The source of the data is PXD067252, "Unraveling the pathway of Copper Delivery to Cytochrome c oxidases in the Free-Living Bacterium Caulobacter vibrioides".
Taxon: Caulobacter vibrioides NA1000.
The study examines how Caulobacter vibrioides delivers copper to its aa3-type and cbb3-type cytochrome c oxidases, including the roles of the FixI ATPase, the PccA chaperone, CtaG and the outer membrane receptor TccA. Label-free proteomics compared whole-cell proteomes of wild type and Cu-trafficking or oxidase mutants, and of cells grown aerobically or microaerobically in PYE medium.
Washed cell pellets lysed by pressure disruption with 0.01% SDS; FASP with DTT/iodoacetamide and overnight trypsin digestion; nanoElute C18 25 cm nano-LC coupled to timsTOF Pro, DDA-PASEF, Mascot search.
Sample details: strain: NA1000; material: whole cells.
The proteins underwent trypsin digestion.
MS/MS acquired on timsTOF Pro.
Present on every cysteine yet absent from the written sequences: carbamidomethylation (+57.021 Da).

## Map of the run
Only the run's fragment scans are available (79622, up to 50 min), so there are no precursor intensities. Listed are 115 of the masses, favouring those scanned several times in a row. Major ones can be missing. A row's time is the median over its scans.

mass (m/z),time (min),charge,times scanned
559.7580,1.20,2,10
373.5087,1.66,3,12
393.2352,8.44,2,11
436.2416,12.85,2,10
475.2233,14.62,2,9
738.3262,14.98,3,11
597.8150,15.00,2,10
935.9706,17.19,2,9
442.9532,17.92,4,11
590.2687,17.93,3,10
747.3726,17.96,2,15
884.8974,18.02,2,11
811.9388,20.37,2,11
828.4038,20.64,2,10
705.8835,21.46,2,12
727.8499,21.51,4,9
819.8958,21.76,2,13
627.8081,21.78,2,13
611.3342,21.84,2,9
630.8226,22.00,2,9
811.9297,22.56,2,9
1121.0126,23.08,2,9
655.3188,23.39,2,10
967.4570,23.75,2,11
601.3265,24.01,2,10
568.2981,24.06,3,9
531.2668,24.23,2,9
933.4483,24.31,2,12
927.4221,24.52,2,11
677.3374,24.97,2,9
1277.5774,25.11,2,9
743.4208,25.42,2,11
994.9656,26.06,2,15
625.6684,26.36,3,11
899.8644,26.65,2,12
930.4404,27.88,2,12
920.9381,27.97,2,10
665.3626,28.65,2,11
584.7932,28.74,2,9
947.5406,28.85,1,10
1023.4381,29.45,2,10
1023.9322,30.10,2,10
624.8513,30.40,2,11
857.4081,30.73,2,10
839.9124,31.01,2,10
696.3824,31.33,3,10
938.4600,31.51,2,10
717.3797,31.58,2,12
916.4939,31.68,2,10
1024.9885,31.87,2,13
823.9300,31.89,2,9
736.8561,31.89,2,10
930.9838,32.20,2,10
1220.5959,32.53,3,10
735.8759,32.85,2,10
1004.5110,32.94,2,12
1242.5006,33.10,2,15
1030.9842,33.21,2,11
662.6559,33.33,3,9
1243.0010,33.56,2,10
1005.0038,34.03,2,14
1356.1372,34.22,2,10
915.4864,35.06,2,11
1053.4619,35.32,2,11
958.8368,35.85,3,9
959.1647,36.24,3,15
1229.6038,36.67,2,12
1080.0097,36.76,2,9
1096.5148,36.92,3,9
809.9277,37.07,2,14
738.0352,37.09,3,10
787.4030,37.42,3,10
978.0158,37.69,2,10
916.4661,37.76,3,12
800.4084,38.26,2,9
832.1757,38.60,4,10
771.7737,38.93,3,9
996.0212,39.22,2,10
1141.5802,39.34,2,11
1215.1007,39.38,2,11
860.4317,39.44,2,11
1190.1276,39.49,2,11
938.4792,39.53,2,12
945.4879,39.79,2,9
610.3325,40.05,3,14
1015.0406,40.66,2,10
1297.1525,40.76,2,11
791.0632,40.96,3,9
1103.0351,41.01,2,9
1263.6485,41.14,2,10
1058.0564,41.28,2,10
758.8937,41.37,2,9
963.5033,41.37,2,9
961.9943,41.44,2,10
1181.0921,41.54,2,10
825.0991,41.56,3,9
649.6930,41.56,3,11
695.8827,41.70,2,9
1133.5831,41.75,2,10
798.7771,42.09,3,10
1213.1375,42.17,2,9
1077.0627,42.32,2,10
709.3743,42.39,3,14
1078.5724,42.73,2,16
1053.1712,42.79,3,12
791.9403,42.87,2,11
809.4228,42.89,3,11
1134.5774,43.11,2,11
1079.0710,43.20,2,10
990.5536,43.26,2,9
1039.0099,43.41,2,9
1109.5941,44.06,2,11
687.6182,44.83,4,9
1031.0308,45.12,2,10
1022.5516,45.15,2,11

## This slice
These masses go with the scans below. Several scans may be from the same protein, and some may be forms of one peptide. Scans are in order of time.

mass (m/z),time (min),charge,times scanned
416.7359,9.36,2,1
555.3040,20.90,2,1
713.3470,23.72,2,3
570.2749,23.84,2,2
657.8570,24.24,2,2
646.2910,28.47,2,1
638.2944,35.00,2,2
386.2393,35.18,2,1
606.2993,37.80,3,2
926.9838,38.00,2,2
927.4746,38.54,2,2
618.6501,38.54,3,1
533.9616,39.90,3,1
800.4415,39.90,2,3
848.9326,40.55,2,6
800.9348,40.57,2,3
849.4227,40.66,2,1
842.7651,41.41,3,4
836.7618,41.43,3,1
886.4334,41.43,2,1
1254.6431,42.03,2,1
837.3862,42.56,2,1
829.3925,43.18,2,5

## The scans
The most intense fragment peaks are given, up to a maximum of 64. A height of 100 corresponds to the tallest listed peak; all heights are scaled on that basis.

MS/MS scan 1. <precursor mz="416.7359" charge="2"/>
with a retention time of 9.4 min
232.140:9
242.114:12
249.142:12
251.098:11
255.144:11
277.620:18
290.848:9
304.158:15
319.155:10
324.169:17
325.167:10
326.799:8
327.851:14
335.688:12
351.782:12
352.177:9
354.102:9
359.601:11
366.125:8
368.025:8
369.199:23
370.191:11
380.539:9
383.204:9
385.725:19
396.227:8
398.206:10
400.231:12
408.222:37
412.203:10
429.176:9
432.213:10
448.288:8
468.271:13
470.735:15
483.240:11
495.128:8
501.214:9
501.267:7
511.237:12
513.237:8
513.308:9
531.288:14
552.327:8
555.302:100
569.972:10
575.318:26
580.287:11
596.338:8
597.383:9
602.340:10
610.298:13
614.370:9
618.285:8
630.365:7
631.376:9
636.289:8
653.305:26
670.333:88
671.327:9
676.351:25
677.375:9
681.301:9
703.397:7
Annotated peaks: y2 = 304.158, p-NH3++ = 408.222, y4-NH3 = 501.267, y5 = 575.318, y6 = 676.351
Rank 1: RTGTIER (unlikely, 35%)

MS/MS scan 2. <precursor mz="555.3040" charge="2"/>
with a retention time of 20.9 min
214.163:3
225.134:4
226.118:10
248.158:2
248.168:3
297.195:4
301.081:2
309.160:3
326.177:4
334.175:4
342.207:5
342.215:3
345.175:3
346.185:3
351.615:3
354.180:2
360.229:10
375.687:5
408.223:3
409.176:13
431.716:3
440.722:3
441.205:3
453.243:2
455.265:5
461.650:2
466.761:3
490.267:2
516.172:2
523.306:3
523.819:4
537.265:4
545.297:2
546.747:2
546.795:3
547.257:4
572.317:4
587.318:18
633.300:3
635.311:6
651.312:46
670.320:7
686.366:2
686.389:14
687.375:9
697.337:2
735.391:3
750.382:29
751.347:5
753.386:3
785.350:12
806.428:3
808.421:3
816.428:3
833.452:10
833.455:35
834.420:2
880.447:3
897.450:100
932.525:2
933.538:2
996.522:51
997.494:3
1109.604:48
Annotated peaks: b3-H2O = 342.215, y3-CH4SO = 345.175, b3 = 360.229, y3 = 409.176, y7-NH3++ = 440.722, p-CH4SO++ = 523.306, y4 = 537.265, p-NH3++ = 546.795, y5-CH4SO = 587.318, y5-H2O = 633.300, y5 = 651.312, y6 = 750.382, y7-CH4SO = 833.452, y7 = 897.450, y8-CH4SO = 932.525, y8 = 996.522, p = 1109.604
Rank 1: IVFVNKM(ox)DK (confident, 99%)

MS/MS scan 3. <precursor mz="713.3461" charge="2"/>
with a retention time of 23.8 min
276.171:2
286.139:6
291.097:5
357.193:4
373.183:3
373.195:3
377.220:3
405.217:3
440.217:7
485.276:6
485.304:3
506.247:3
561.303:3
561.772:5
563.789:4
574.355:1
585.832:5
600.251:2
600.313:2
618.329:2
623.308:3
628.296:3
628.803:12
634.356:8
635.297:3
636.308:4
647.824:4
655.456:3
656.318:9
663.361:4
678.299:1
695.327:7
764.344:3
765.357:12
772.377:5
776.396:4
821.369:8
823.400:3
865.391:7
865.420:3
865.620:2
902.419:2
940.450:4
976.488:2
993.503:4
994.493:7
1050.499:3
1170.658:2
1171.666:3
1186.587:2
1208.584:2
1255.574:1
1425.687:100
Annotated peaks: y2 = 276.171, b3 = 286.139, y3 = 377.220, y4 = 506.247, b5 = 561.303, y9-H2O++ = 561.772, y10++ = 628.296, y5 = 635.297, y6 = 764.344, y7 = 865.391, b8-H2O = 902.419, y8 = 993.503, y10 = 1255.574, p = 1425.687
Rank 1: GIDFKTEEETTR (probable, 90%)

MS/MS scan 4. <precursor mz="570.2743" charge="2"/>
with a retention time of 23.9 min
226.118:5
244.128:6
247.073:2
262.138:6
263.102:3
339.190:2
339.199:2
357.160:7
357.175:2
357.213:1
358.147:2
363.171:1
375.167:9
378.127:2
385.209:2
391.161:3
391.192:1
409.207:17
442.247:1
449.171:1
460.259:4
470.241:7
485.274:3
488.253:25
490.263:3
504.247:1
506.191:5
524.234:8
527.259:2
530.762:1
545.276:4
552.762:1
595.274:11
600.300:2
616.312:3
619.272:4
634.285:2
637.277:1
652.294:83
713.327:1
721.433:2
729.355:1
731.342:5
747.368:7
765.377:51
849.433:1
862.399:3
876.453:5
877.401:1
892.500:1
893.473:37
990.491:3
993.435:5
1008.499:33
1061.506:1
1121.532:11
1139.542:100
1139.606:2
Annotated peaks: y2-H2O = 244.128, b2 = 247.073, y2 = 262.138, int(DF) = 263.102, b3-H2O = 357.160, int(IGAD) = 357.175, int(DKI) = 357.213, b3-NH3 = 358.147, b3 = 375.167, int(DFD) = 378.127, int(GADF) = 391.161, y3 = 409.207, a4 = 460.259, b4-H2O = 470.241, b4 = 488.253, y4 = 524.234, b5-H2O = 527.259, b5 = 545.276, y5 = 595.274, b6 = 616.312, y6-H2O = 634.285, y6 = 652.294, b7-H2O = 713.327, b7 = 731.342, y7-H2O = 747.368, y7 = 765.377, y8-NH3 = 876.453, y8 = 893.473, y9-H2O = 990.491, b9 = 993.435, y9 = 1008.499, p = 1139.542
Rank 1: MDKIGADFDK (confident, 99%)

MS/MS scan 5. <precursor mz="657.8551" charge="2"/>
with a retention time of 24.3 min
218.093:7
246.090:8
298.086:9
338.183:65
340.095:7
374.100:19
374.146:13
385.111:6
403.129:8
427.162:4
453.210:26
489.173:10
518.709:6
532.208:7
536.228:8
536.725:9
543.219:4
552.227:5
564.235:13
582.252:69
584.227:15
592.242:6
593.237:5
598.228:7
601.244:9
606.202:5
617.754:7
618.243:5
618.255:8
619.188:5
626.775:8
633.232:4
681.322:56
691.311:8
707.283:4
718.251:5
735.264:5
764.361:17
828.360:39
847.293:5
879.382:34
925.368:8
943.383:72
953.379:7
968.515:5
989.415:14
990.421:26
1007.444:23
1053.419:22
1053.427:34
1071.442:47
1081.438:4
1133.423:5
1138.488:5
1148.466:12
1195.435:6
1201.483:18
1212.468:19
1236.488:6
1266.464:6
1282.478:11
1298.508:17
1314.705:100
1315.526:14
Annotated peaks: y2 = 338.183, y3 = 453.210, y4-H2O = 564.235, y4 = 582.252
Rank 1: PRTHKIEDYR (likely, 80%)

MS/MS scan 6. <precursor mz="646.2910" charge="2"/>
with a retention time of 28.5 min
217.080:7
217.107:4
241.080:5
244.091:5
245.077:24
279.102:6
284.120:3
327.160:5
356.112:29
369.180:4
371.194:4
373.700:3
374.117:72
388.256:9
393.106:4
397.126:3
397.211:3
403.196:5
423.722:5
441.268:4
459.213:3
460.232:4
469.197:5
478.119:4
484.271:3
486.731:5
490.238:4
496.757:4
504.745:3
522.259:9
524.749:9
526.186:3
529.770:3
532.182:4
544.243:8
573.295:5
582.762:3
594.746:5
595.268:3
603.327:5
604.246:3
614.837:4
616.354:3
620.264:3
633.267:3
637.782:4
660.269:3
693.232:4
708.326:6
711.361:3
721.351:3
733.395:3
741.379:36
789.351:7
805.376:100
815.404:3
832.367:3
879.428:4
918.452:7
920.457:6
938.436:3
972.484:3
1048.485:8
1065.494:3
Annotated peaks: a2 = 217.080, b2 = 245.077, b3-H2O = 356.112, y7-CH4SO++ = 371.194, b3 = 374.117, int(IPAD) = 397.211, y7++ = 403.196, b4-H2O = 469.197, y4 = 522.259, int(PADLM(ox)) = 544.243, y5-NH3 = 620.264, p-NH3++ = 637.782, y6 = 708.326, y7-CH4SO = 741.379, y7 = 805.376, y8 = 918.452
Rank 1: DEEIPADLM(ox)DK (confident, 99%)

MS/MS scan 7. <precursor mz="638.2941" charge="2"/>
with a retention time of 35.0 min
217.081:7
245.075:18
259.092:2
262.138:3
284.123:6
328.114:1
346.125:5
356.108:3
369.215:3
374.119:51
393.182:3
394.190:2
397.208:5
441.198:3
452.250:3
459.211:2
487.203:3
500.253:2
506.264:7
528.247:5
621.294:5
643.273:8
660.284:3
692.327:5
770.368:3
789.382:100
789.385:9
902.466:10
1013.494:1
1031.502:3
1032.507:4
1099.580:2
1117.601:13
Relative to scan 6, the neutral mass is about 15.99 Da lighter. Shared peaks include scan 6's b2 and b3. Shifted by that mass: that scan's y4 to 506.264, y6 to 692.327, y7 to 789.382, y8 to 902.466.
Annotated peaks: a2 = 217.081, b2 = 245.075, int(EE) = 259.092, y2 = 262.138, int(PAD) = 284.123, a3 = 346.125, b3-H2O = 356.108, b3 = 374.119, y3 = 393.182, int(IPAD) = 397.208, a4 = 459.211, b4 = 487.203, y4 = 506.264, int(PADLM) = 528.247, y5 = 621.294, int(PADLMD) = 643.273, y6 = 692.327, y7 = 789.382, y8 = 902.466, y9-H2O = 1013.494, y9 = 1031.502
Rank 1: DEEIPADLMDK (confident, 99%)

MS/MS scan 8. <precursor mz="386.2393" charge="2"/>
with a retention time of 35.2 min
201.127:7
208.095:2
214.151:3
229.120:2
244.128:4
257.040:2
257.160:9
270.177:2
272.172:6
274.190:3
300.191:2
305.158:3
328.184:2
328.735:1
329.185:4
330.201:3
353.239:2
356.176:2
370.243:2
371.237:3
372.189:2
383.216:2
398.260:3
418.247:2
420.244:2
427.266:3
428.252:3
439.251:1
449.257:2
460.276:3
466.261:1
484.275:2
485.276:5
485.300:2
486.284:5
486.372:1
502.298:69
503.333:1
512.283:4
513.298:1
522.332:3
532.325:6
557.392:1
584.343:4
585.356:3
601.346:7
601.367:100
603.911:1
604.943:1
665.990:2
Annotated peaks: no assignments
Rank 1: no confident match

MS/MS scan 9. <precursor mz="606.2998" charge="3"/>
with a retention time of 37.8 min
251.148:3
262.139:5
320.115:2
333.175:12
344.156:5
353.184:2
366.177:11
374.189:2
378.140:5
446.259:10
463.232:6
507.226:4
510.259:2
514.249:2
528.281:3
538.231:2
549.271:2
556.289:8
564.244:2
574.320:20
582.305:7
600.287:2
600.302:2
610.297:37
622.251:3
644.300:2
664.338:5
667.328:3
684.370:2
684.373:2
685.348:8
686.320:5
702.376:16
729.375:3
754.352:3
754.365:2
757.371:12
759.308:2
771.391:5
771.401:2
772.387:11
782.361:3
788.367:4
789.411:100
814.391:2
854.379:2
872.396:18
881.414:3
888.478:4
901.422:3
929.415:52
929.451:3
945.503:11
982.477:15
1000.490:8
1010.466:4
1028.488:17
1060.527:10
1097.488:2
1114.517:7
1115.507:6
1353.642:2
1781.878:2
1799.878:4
Annotated peaks: b2 = 251.148, y2 = 262.139, y3 = 333.175, int(SQQ) = 344.156, b3 = 366.177, y4 = 446.259, b4 = 463.232, int(DPFF) = 507.226, int(PFFDG) = 564.244, y5 = 574.320, a5 = 582.305, p-H2O+++ = 600.302, b5 = 610.297, y6-H2O = 684.370, y6-NH3 = 685.348, b12++ = 686.320, y6 = 702.376, a6 = 729.375, b6 = 757.371, y7-H2O = 771.401, y7-NH3 = 772.387, y7 = 789.411, b7-H2O = 854.379, b7 = 872.396, y8 = 888.478, a8 = 901.422, b8 = 929.415, y9 = 945.503, a9 = 1000.490, b9-H2O = 1010.466, b9 = 1028.488, y10 = 1060.527, b10-H2O = 1097.488, b10 = 1115.507, b12-H2O = 1353.642
Rank 1: LHDPFFDGVSQQLADK (confident, 99%)

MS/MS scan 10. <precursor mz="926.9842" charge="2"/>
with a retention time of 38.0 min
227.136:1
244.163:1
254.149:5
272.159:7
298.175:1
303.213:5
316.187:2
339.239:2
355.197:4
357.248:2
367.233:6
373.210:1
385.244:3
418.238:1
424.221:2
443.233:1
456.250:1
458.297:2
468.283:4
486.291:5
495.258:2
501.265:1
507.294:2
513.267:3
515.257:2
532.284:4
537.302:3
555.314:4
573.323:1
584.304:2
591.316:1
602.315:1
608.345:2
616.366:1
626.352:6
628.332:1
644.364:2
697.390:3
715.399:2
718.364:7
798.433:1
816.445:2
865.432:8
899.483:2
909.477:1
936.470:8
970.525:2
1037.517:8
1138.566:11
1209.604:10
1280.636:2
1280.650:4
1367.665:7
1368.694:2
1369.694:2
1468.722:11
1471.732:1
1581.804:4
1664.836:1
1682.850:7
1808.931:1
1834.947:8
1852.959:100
Annotated peaks: a3 = 244.163, b3-H2O = 254.149, b3 = 272.159, int(TIT-H2O) = 298.175, y2 = 303.213, int(TIT) = 316.187, a4 = 357.248, b4-H2O = 367.233, int(ITSA) = 373.210, b4 = 385.244, y3 = 418.238, a5 = 458.297, b5-H2O = 468.283, b5 = 486.291, y4-NH3 = 515.257, y4 = 532.284, b6-H2O = 555.314, b6 = 573.323, a7 = 616.366, b7-H2O = 626.352, b7 = 644.364, b8-H2O = 697.390, b8 = 715.399, y5 = 718.364, b9-H2O = 798.433, b9 = 816.445, y6 = 865.432, b10-H2O = 899.483, y7 = 936.470, b11-H2O = 970.525, y8 = 1037.517, y9 = 1138.566, y10 = 1209.604, y11 = 1280.636, y12 = 1367.665, y13 = 1468.722, y14 = 1581.804, y15-H2O = 1664.836, y15 = 1682.850, p = 1852.959
Rank 1: GITITSAATTAFWNDKR (confident, 99%)

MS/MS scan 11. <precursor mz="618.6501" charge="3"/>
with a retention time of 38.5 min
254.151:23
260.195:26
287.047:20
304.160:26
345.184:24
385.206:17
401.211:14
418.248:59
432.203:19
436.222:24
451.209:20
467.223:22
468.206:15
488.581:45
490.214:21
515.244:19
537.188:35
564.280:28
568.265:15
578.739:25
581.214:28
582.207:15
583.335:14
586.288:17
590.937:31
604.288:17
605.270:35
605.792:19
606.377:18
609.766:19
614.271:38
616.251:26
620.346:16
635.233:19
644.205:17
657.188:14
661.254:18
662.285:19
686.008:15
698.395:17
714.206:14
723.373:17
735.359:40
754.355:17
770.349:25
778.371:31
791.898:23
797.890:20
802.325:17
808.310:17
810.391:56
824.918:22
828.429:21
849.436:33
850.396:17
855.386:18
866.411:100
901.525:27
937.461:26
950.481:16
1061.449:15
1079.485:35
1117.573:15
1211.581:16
Against scan 10, this peptide measures about 0.97 Da heavier. The peaks in common include that scan's y3. Moved by the same mass: scan 10's y6 to 866.411, y7 to 937.461.
Annotated peaks: b3-H2O = 254.151, y3-NH3 = 401.211, y3 = 418.248, y10++ = 605.792, y13++ = 735.359, y14++ = 791.898, y6 = 866.411, y7 = 937.461, b12-H2O = 1117.573
Rank 1: GITITSAATTAFWN(deam)DKR (possible, 60%)

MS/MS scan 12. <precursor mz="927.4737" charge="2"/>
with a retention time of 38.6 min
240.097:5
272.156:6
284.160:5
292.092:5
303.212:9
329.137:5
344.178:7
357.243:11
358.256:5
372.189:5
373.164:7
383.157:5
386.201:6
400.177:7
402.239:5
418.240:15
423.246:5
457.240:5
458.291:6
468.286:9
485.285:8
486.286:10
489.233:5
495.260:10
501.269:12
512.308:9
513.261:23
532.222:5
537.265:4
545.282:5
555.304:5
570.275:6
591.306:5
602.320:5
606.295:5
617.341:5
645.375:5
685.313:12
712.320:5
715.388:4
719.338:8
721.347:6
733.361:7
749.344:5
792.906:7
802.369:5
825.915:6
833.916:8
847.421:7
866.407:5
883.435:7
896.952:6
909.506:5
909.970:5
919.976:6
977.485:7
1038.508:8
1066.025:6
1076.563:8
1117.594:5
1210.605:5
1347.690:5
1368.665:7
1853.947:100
Relative to scan 10, this peptide measures about 0.98 Da heavier. The peaks in common include scan 10's b3, b5, b8, y2 and y3. Moved by the same mass: scan 10's y5 to 719.338, y6 to 866.407, y8 to 1038.508, y10 to 1210.605, y12 to 1368.665.
Annotated peaks: b3 = 272.156, y2 = 303.212, y3 = 418.240, a5 = 458.291, b5-H2O = 468.286, b5 = 486.286, b6-H2O = 555.304, y9++ = 570.275, b8 = 715.388, y5 = 719.338, y15-NH3++ = 833.916, y6 = 866.407, y8 = 1038.508, b12-H2O = 1117.594, y10 = 1210.605, y12 = 1368.665
Rank 1: GITITSAATTAFWN(deam)DKR (confident, 98%)

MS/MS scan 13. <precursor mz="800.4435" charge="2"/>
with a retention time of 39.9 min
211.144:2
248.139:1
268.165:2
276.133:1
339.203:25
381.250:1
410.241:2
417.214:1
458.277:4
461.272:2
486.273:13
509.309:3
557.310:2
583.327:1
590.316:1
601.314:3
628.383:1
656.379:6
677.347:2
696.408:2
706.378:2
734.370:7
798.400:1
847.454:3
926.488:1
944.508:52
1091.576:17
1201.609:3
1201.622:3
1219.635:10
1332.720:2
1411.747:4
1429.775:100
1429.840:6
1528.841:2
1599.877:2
Annotated peaks: int(PI) = 211.144, int(QF-CO) = 248.139, b3 = 268.165, int(QF) = 276.133, int(PIQ) = 339.203, b4 = 381.250, y4 = 461.272, int(PIQF) = 486.273, b5 = 509.309, int(PIQFP) = 583.327, y5 = 590.316, y11-H2O++ = 601.314, a6 = 628.383, b6 = 656.379, y6 = 677.347, int(PIQFPI) = 696.408, y13-H2O++ = 706.378, y7 = 734.370, y8 = 847.454, y9-H2O = 926.488, y9 = 944.508, y10 = 1091.576, y11-H2O = 1201.622, y11 = 1219.635, y12 = 1332.720, y13 = 1429.775, y14 = 1528.841, p = 1599.877
Rank 1: AVPIQFPIGSESNLK (confident, 99%)

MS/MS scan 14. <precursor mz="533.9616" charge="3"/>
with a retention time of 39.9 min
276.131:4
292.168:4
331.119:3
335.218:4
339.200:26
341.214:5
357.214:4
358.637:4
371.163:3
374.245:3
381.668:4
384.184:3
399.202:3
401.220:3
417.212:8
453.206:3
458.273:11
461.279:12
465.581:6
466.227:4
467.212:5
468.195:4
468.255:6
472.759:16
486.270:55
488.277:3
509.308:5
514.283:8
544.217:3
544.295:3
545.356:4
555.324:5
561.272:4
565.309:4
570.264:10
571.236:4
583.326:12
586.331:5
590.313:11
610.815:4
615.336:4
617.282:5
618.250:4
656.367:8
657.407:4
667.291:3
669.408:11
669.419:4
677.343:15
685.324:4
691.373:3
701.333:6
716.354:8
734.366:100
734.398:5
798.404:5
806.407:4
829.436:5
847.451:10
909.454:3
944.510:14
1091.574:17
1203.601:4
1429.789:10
Same neutral mass as scan 13, at another charge and at about the same time. Shared peaks include scan 13's y4, y5, y6, y7, y8, y9, y10 and y13.
Annotated peaks: int(PIQ) = 339.200, y3-NH3 = 357.214, y3 = 374.245, y4 = 461.279, y9++ = 472.759, int(PIQF) = 486.270, b5 = 509.308, int(PIQFP) = 583.326, y5 = 590.313, b6 = 656.367, y6 = 677.343, y7-H2O = 716.354, y7 = 734.366, y8-H2O = 829.436, y8 = 847.451, y9 = 944.510, y10 = 1091.574, y13 = 1429.789
Rank 1: AVPIQFPIGSESNLK (confident, 99%)

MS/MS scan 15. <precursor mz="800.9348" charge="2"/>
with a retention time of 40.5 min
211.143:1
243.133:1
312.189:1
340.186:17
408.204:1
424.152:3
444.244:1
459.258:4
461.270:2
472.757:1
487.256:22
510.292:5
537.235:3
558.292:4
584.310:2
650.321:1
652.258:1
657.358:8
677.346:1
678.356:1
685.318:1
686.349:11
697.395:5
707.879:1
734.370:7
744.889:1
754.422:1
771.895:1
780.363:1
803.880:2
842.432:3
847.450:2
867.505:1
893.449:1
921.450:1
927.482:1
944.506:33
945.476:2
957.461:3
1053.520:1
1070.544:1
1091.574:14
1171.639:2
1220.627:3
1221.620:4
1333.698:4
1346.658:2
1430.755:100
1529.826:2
Against scan 13, this peptide measures about 0.98 Da heavier. Recurring here: that scan's y4, y6, y7, y8, y9 and y10. Moved by the same mass: scan 13's b5 to 510.292, b6 to 657.358, y11 to 1220.627, y12 to 1333.698, y13 to 1430.755.
Annotated peaks: int(PI) = 211.143, int(IQ(deam)) = 243.133, int(PIQ(deam)) = 340.186, y4-NH3 = 444.244, y4 = 461.270, y9++ = 472.757, int(PIQ(deam)F) = 487.256, b5 = 510.292, int(PIQ(deam)FP) = 584.310, b6 = 657.358, y6 = 677.346, int(PIQ(deam)FPI) = 697.395, y7 = 734.370, b7 = 754.422, y8 = 847.450, b8 = 867.505, y9-NH3 = 927.482, y9 = 944.506, y10 = 1091.574, y11 = 1220.627, y11 iso1 = 1221.620, y12 = 1333.698, y13 = 1430.755, y14 = 1529.826
Rank 1: AVPIQ(deam)FPIGSESNLK (confident, 99%)

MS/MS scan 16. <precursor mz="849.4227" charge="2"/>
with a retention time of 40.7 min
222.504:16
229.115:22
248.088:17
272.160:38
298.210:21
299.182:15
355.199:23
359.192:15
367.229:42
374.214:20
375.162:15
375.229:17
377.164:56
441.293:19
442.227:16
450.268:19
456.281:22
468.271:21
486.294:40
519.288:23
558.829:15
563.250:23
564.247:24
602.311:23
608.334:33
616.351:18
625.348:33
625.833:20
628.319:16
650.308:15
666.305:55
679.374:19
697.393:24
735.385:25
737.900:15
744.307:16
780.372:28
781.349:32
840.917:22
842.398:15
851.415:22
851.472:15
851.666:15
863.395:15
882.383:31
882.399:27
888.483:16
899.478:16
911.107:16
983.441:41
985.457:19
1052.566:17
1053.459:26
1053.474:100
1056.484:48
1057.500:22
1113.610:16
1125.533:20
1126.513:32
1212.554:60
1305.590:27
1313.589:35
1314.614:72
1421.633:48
Relative to scan 12, this peptide measures about 156.10 Da lighter. Shared peaks include scan 12's b3 and b5. Moved by the same mass: scan 12's y8 to 882.399 (y7 here), y12 to 1212.554 (y11 here).
Annotated peaks: b3 = 272.160, b4-H2O = 367.229, y3 = 377.164, b5 = 486.294, y4 = 563.250, b8-H2O = 697.393, y6 = 781.349, p-NH3++ = 840.917, y7 = 882.399, b10-H2O = 899.478, y8 = 983.441, y10 = 1125.533, y11 = 1212.554, y12 = 1313.589
Rank 1: GITITSAATTAFWN(deam)DK (possible, 60%)

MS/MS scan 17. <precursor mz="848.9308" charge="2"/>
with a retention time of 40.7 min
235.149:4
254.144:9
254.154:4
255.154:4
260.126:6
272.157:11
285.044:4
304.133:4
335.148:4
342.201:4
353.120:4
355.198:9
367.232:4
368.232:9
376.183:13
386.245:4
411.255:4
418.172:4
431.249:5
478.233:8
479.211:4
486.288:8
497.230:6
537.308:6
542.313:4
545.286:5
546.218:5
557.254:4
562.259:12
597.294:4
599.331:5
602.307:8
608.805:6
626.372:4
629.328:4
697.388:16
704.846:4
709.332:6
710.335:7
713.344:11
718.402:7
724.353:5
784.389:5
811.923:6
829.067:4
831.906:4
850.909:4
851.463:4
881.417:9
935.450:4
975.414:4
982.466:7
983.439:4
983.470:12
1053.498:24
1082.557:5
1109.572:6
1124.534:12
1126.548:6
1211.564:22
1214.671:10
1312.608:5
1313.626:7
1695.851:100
Against scan 10, the neutral mass is about 156.11 Da lighter. The peaks in common include scan 10's b3 and b5. Shifted by that mass: that scan's y4 to 376.183 (y3 here), y5 to 562.259 (y4 here), y6 to 709.332 (y5 here), y8 to 881.417 (y7 here), y9 to 982.466 (y8 here).
Annotated peaks: b3-H2O = 254.154, b3 = 272.157, b4-H2O = 367.232, y3 = 376.183, b5 = 486.288, y4 = 562.259, y11-H2O++ = 597.294, b8-H2O = 697.388, y13-NH3++ = 704.846, y5 = 709.332, y13++ = 713.344, y15-NH3++ = 811.923, y7 = 881.417, y8 = 982.466, y9 = 1053.498, y10 = 1124.534, y11 = 1211.564, y12 = 1312.608
Rank 1: GITITSAATTAFWNDK (confident, 99%)

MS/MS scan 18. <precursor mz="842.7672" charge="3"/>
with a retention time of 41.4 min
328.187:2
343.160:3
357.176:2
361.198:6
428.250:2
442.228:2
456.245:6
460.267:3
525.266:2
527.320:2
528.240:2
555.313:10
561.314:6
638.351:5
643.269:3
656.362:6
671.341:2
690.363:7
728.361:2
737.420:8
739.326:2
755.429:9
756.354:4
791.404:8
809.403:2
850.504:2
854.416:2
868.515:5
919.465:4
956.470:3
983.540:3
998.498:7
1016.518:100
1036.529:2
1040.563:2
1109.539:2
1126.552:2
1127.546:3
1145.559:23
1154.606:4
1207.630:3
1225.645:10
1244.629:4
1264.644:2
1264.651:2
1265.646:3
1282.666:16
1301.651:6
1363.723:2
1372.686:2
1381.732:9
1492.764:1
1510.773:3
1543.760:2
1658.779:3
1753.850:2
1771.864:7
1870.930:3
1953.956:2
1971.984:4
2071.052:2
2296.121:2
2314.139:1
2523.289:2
Annotated peaks: b3 = 328.187, int(DGAV) = 343.160, int(LDGA) = 357.176, y2 = 361.198, a5 = 428.250, b5 = 456.245, y3 = 460.267, a6 = 527.320, b6 = 555.313, y4 = 561.314, b7-H2O = 638.351, b7 = 656.362, y5 = 690.363, b8-H2O = 737.420, b8 = 755.429, y6 = 791.404, b9-H2O = 850.504, b9 = 868.515, y7 = 919.465, b10 = 983.540, y8-H2O = 998.498, y8 = 1016.518, b11 = 1040.563, y9-H2O = 1127.546, y9 = 1145.559, b12 = 1154.606, b13-H2O = 1207.630, b13 = 1225.645, y10 = 1244.629, b14-H2O = 1264.651, b14-NH3 = 1265.646, b14 = 1282.666, y11 = 1301.651, b15-H2O = 1363.723, y12 = 1372.686, b15 = 1381.732, b16-H2O = 1492.764, b16 = 1510.773, y14 = 1543.760, y15 = 1658.779, y16-H2O = 1753.850, y16 = 1771.864, y17 = 1870.930, y18-H2O = 1953.956, y18 = 1971.984, y19 = 2071.052, y22-H2O = 2296.121, y22 = 2314.139
Rank 1: VLDGAVTVLDGNAGVEPQTETVWR (confident, 99%)

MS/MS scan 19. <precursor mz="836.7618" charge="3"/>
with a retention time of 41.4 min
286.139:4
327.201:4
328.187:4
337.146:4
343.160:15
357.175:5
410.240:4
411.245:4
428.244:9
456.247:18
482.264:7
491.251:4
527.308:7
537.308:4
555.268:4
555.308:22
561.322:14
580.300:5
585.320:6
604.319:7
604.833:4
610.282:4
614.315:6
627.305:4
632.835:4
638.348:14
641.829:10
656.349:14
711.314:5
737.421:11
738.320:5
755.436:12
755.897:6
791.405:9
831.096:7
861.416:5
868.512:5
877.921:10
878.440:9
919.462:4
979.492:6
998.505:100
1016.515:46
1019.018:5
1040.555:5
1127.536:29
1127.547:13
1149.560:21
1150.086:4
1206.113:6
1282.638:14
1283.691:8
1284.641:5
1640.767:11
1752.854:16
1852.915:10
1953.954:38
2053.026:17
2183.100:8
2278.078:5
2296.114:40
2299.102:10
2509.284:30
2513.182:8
Annotated peaks: no assignments
Rank 1: unassigned

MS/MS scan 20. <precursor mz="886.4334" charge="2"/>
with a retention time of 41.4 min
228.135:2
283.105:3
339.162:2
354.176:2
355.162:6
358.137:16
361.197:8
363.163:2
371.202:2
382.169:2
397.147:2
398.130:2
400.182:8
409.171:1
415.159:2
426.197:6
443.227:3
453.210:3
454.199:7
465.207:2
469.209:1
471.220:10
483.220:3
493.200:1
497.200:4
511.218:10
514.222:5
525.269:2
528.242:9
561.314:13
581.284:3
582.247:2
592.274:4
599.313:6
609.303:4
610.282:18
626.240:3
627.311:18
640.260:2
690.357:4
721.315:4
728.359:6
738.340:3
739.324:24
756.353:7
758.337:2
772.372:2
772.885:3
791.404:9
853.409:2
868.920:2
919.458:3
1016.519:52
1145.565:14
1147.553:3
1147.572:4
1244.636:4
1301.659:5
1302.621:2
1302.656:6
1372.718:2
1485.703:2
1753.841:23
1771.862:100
Against scan 18, the neutral mass is about 754.43 Da lighter. The peaks in common include that scan's y4, y5, y6, y7, y8, y9, y10 and y11. Moved by the same mass: scan 18's b12 to 400.182 (b4 here), b13 to 471.220 (b5 here), b14 to 528.242 (b6 here), b15 to 627.311 (b7 here), b16 to 756.353 (b8 here).
Annotated peaks: int(AGV) = 228.135, int(EPQ) = 355.162, int(DGNA) = 358.137, y2 = 361.197, b4-H2O = 382.169, b4 = 400.182, a5 = 443.227, b5-H2O = 453.210, b5-NH3 = 454.199, b5 = 471.220, b6-NH3 = 511.218, b6 = 528.242, y4 = 561.314, a7 = 599.313, b7-H2O = 609.303, b7-NH3 = 610.282, b7 = 627.311, y5 = 690.357, a8 = 728.359, b8-H2O = 738.340, b8-NH3 = 739.324, b8 = 756.353, y14++ = 772.372, y6 = 791.404, b9 = 853.409, y7 = 919.458, y8 = 1016.519, y9 = 1145.565, y10 = 1244.636, y11 = 1301.659, y11 iso1 = 1302.656, p = 1771.862
Rank 1: LDGNAGVEPQTETVWR (confident, 99%)

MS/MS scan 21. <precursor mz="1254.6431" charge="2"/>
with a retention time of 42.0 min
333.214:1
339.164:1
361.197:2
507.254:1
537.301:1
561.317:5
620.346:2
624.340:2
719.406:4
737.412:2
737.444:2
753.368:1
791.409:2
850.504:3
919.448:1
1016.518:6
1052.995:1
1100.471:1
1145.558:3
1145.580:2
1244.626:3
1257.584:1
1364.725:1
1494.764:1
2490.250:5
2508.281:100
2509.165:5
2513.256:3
Annotated peaks: int(LD(-h2o)GA) = 339.164, y2 = 361.197, b6 = 537.301, y4 = 561.317, b7-H2O = 620.346, b8-H2O = 719.406, b8 = 737.412, y6 = 791.409, b9 = 850.504, y7 = 919.448, y8 = 1016.518, y9 = 1145.558, y10 = 1244.626, p = 2508.281
Rank 1: VLD(-h2o)GAVTVLDGNAGVEPQTETVWR (unlikely, 25%); alternatively VLDGAVT(-h2o)VLDGNAGVEPQTETVWR (unlikely, 15%)

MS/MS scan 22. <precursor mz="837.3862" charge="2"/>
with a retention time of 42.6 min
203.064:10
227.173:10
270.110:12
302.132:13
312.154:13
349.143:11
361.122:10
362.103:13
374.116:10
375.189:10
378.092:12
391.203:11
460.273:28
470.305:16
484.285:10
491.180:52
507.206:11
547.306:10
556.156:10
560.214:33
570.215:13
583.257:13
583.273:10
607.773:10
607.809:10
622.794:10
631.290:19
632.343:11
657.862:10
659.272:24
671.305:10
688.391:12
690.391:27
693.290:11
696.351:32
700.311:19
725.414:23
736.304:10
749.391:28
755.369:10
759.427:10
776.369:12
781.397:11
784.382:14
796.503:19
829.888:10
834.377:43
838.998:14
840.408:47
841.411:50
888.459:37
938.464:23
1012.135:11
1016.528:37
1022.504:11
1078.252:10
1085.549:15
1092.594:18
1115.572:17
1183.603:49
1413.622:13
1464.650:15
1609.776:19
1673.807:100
Annotated peaks: int(FVGS) = 391.203, b4 = 491.180, b5-H2O = 570.215, y4 = 583.273, b6-CH4SO = 671.305, y5 = 696.351, b7 = 834.377, y7 = 840.408, y7 iso1 = 841.411, y10 = 1183.603
Rank 1: IM(ox)DDPFVGSLTFCR (probable, 90%)

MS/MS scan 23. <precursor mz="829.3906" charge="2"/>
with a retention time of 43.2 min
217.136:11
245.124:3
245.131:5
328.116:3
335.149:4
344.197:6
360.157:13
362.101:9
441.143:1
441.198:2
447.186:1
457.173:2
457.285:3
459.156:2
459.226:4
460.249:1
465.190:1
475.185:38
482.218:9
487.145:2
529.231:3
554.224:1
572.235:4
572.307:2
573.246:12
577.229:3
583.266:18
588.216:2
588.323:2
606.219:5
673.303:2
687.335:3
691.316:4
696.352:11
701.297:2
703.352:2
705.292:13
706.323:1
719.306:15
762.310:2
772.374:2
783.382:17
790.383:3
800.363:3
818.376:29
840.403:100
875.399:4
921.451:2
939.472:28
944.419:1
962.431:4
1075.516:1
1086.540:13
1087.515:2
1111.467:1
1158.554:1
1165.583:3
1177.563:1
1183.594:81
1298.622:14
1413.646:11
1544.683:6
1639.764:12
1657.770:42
Against scan 22, the neutral mass is about 15.99 Da lighter. The peaks in common include that scan's y4, y5, y7 and y10. Moved by the same mass: that scan's b4 to 475.185, b7 to 818.376.
Annotated peaks: a2 = 217.136, b2 = 245.131, int(DDP) = 328.116, y2 = 335.149, int(PFV) = 344.197, b3 = 360.157, int(MDD) = 362.101, b4-H2O = 457.173, int(MDDP) = 459.156, int(DPFV) = 459.226, y3-NH3 = 465.190, b4 = 475.185, y3 = 482.218, b5-H2O = 554.224, b5 = 572.235, y4 = 583.266, a6 = 691.316, y5 = 696.352, b6-H2O = 701.297, b6 = 719.306, y6 = 783.382, a7 = 790.383, b7-H2O = 800.363, b7 = 818.376, y7 = 840.403, b8 = 875.399, y8 = 939.472, b9-H2O = 944.419, b9 = 962.431, b10 = 1075.516, y9 = 1086.540, b11-H2O = 1158.554, y10-H2O = 1165.583, y10 = 1183.594, y11 = 1298.622, y12 = 1413.646, y13 = 1544.683, p = 1657.770
Rank 1: IMDDPFVGSLTFCR (confident, 99%)

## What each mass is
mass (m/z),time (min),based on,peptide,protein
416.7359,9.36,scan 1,RTGTIER (only a guess),"nuoB, if the peptide is right"
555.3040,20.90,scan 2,IVFVNKM(ox)DK,fusA
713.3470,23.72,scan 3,GIDFKTEEETTR,fusA
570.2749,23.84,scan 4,MDKIGADFDK,fusA
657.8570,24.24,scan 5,PRTHKIEDYR (uncertain),"fusA, if the peptide is right"
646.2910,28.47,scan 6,DEEIPADLM(ox)DK,fusA
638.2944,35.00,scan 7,DEEIPADLMDK,fusA
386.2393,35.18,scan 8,unknown,-
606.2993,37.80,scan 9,LHDPFFDGVSQQLADK,nuoB
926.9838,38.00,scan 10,GITITSAATTAFWNDKR,fusA
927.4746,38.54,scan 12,GITITSAATTAFWN(deam)DKR,fusA
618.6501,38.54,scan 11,GITITSAATTAFWN(deam)DKR (uncertain),"fusA, if the peptide is right"
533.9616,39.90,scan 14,AVPIQFPIGSESNLK,fusA
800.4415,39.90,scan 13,AVPIQFPIGSESNLK,fusA
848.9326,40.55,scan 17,GITITSAATTAFWNDK,fusA
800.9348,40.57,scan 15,AVPIQ(deam)FPIGSESNLK,fusA
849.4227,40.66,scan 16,GITITSAATTAFWN(deam)DK (uncertain),"fusA, if the peptide is right"
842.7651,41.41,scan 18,VLDGAVTVLDGNAGVEPQTETVWR,fusA
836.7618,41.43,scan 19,unknown,-
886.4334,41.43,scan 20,LDGNAGVEPQTETVWR,fusA
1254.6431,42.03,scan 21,VLD(-h2o)GAVTVLDGNAGVEPQTETVWR (only a guess),"fusA, if the peptide is right"
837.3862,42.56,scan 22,IM(ox)DDPFVGSLTFCR,fusA
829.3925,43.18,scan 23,IMDDPFVGSLTFCR,fusA

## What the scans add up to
- Scans 2, 3, 4, 6, 7, 10, 12, 13, 14, 15, 17, 18, 20, 22 and 23: 10 peptides of Elongation factor G (fusA, B8H414). These scans cover residues 60-76, 98-121, 131-146, 159-173, 197-207, 290-301 and 316-329 of its 692 residues. Scans 5, 11, 16 and 21 may belong here too.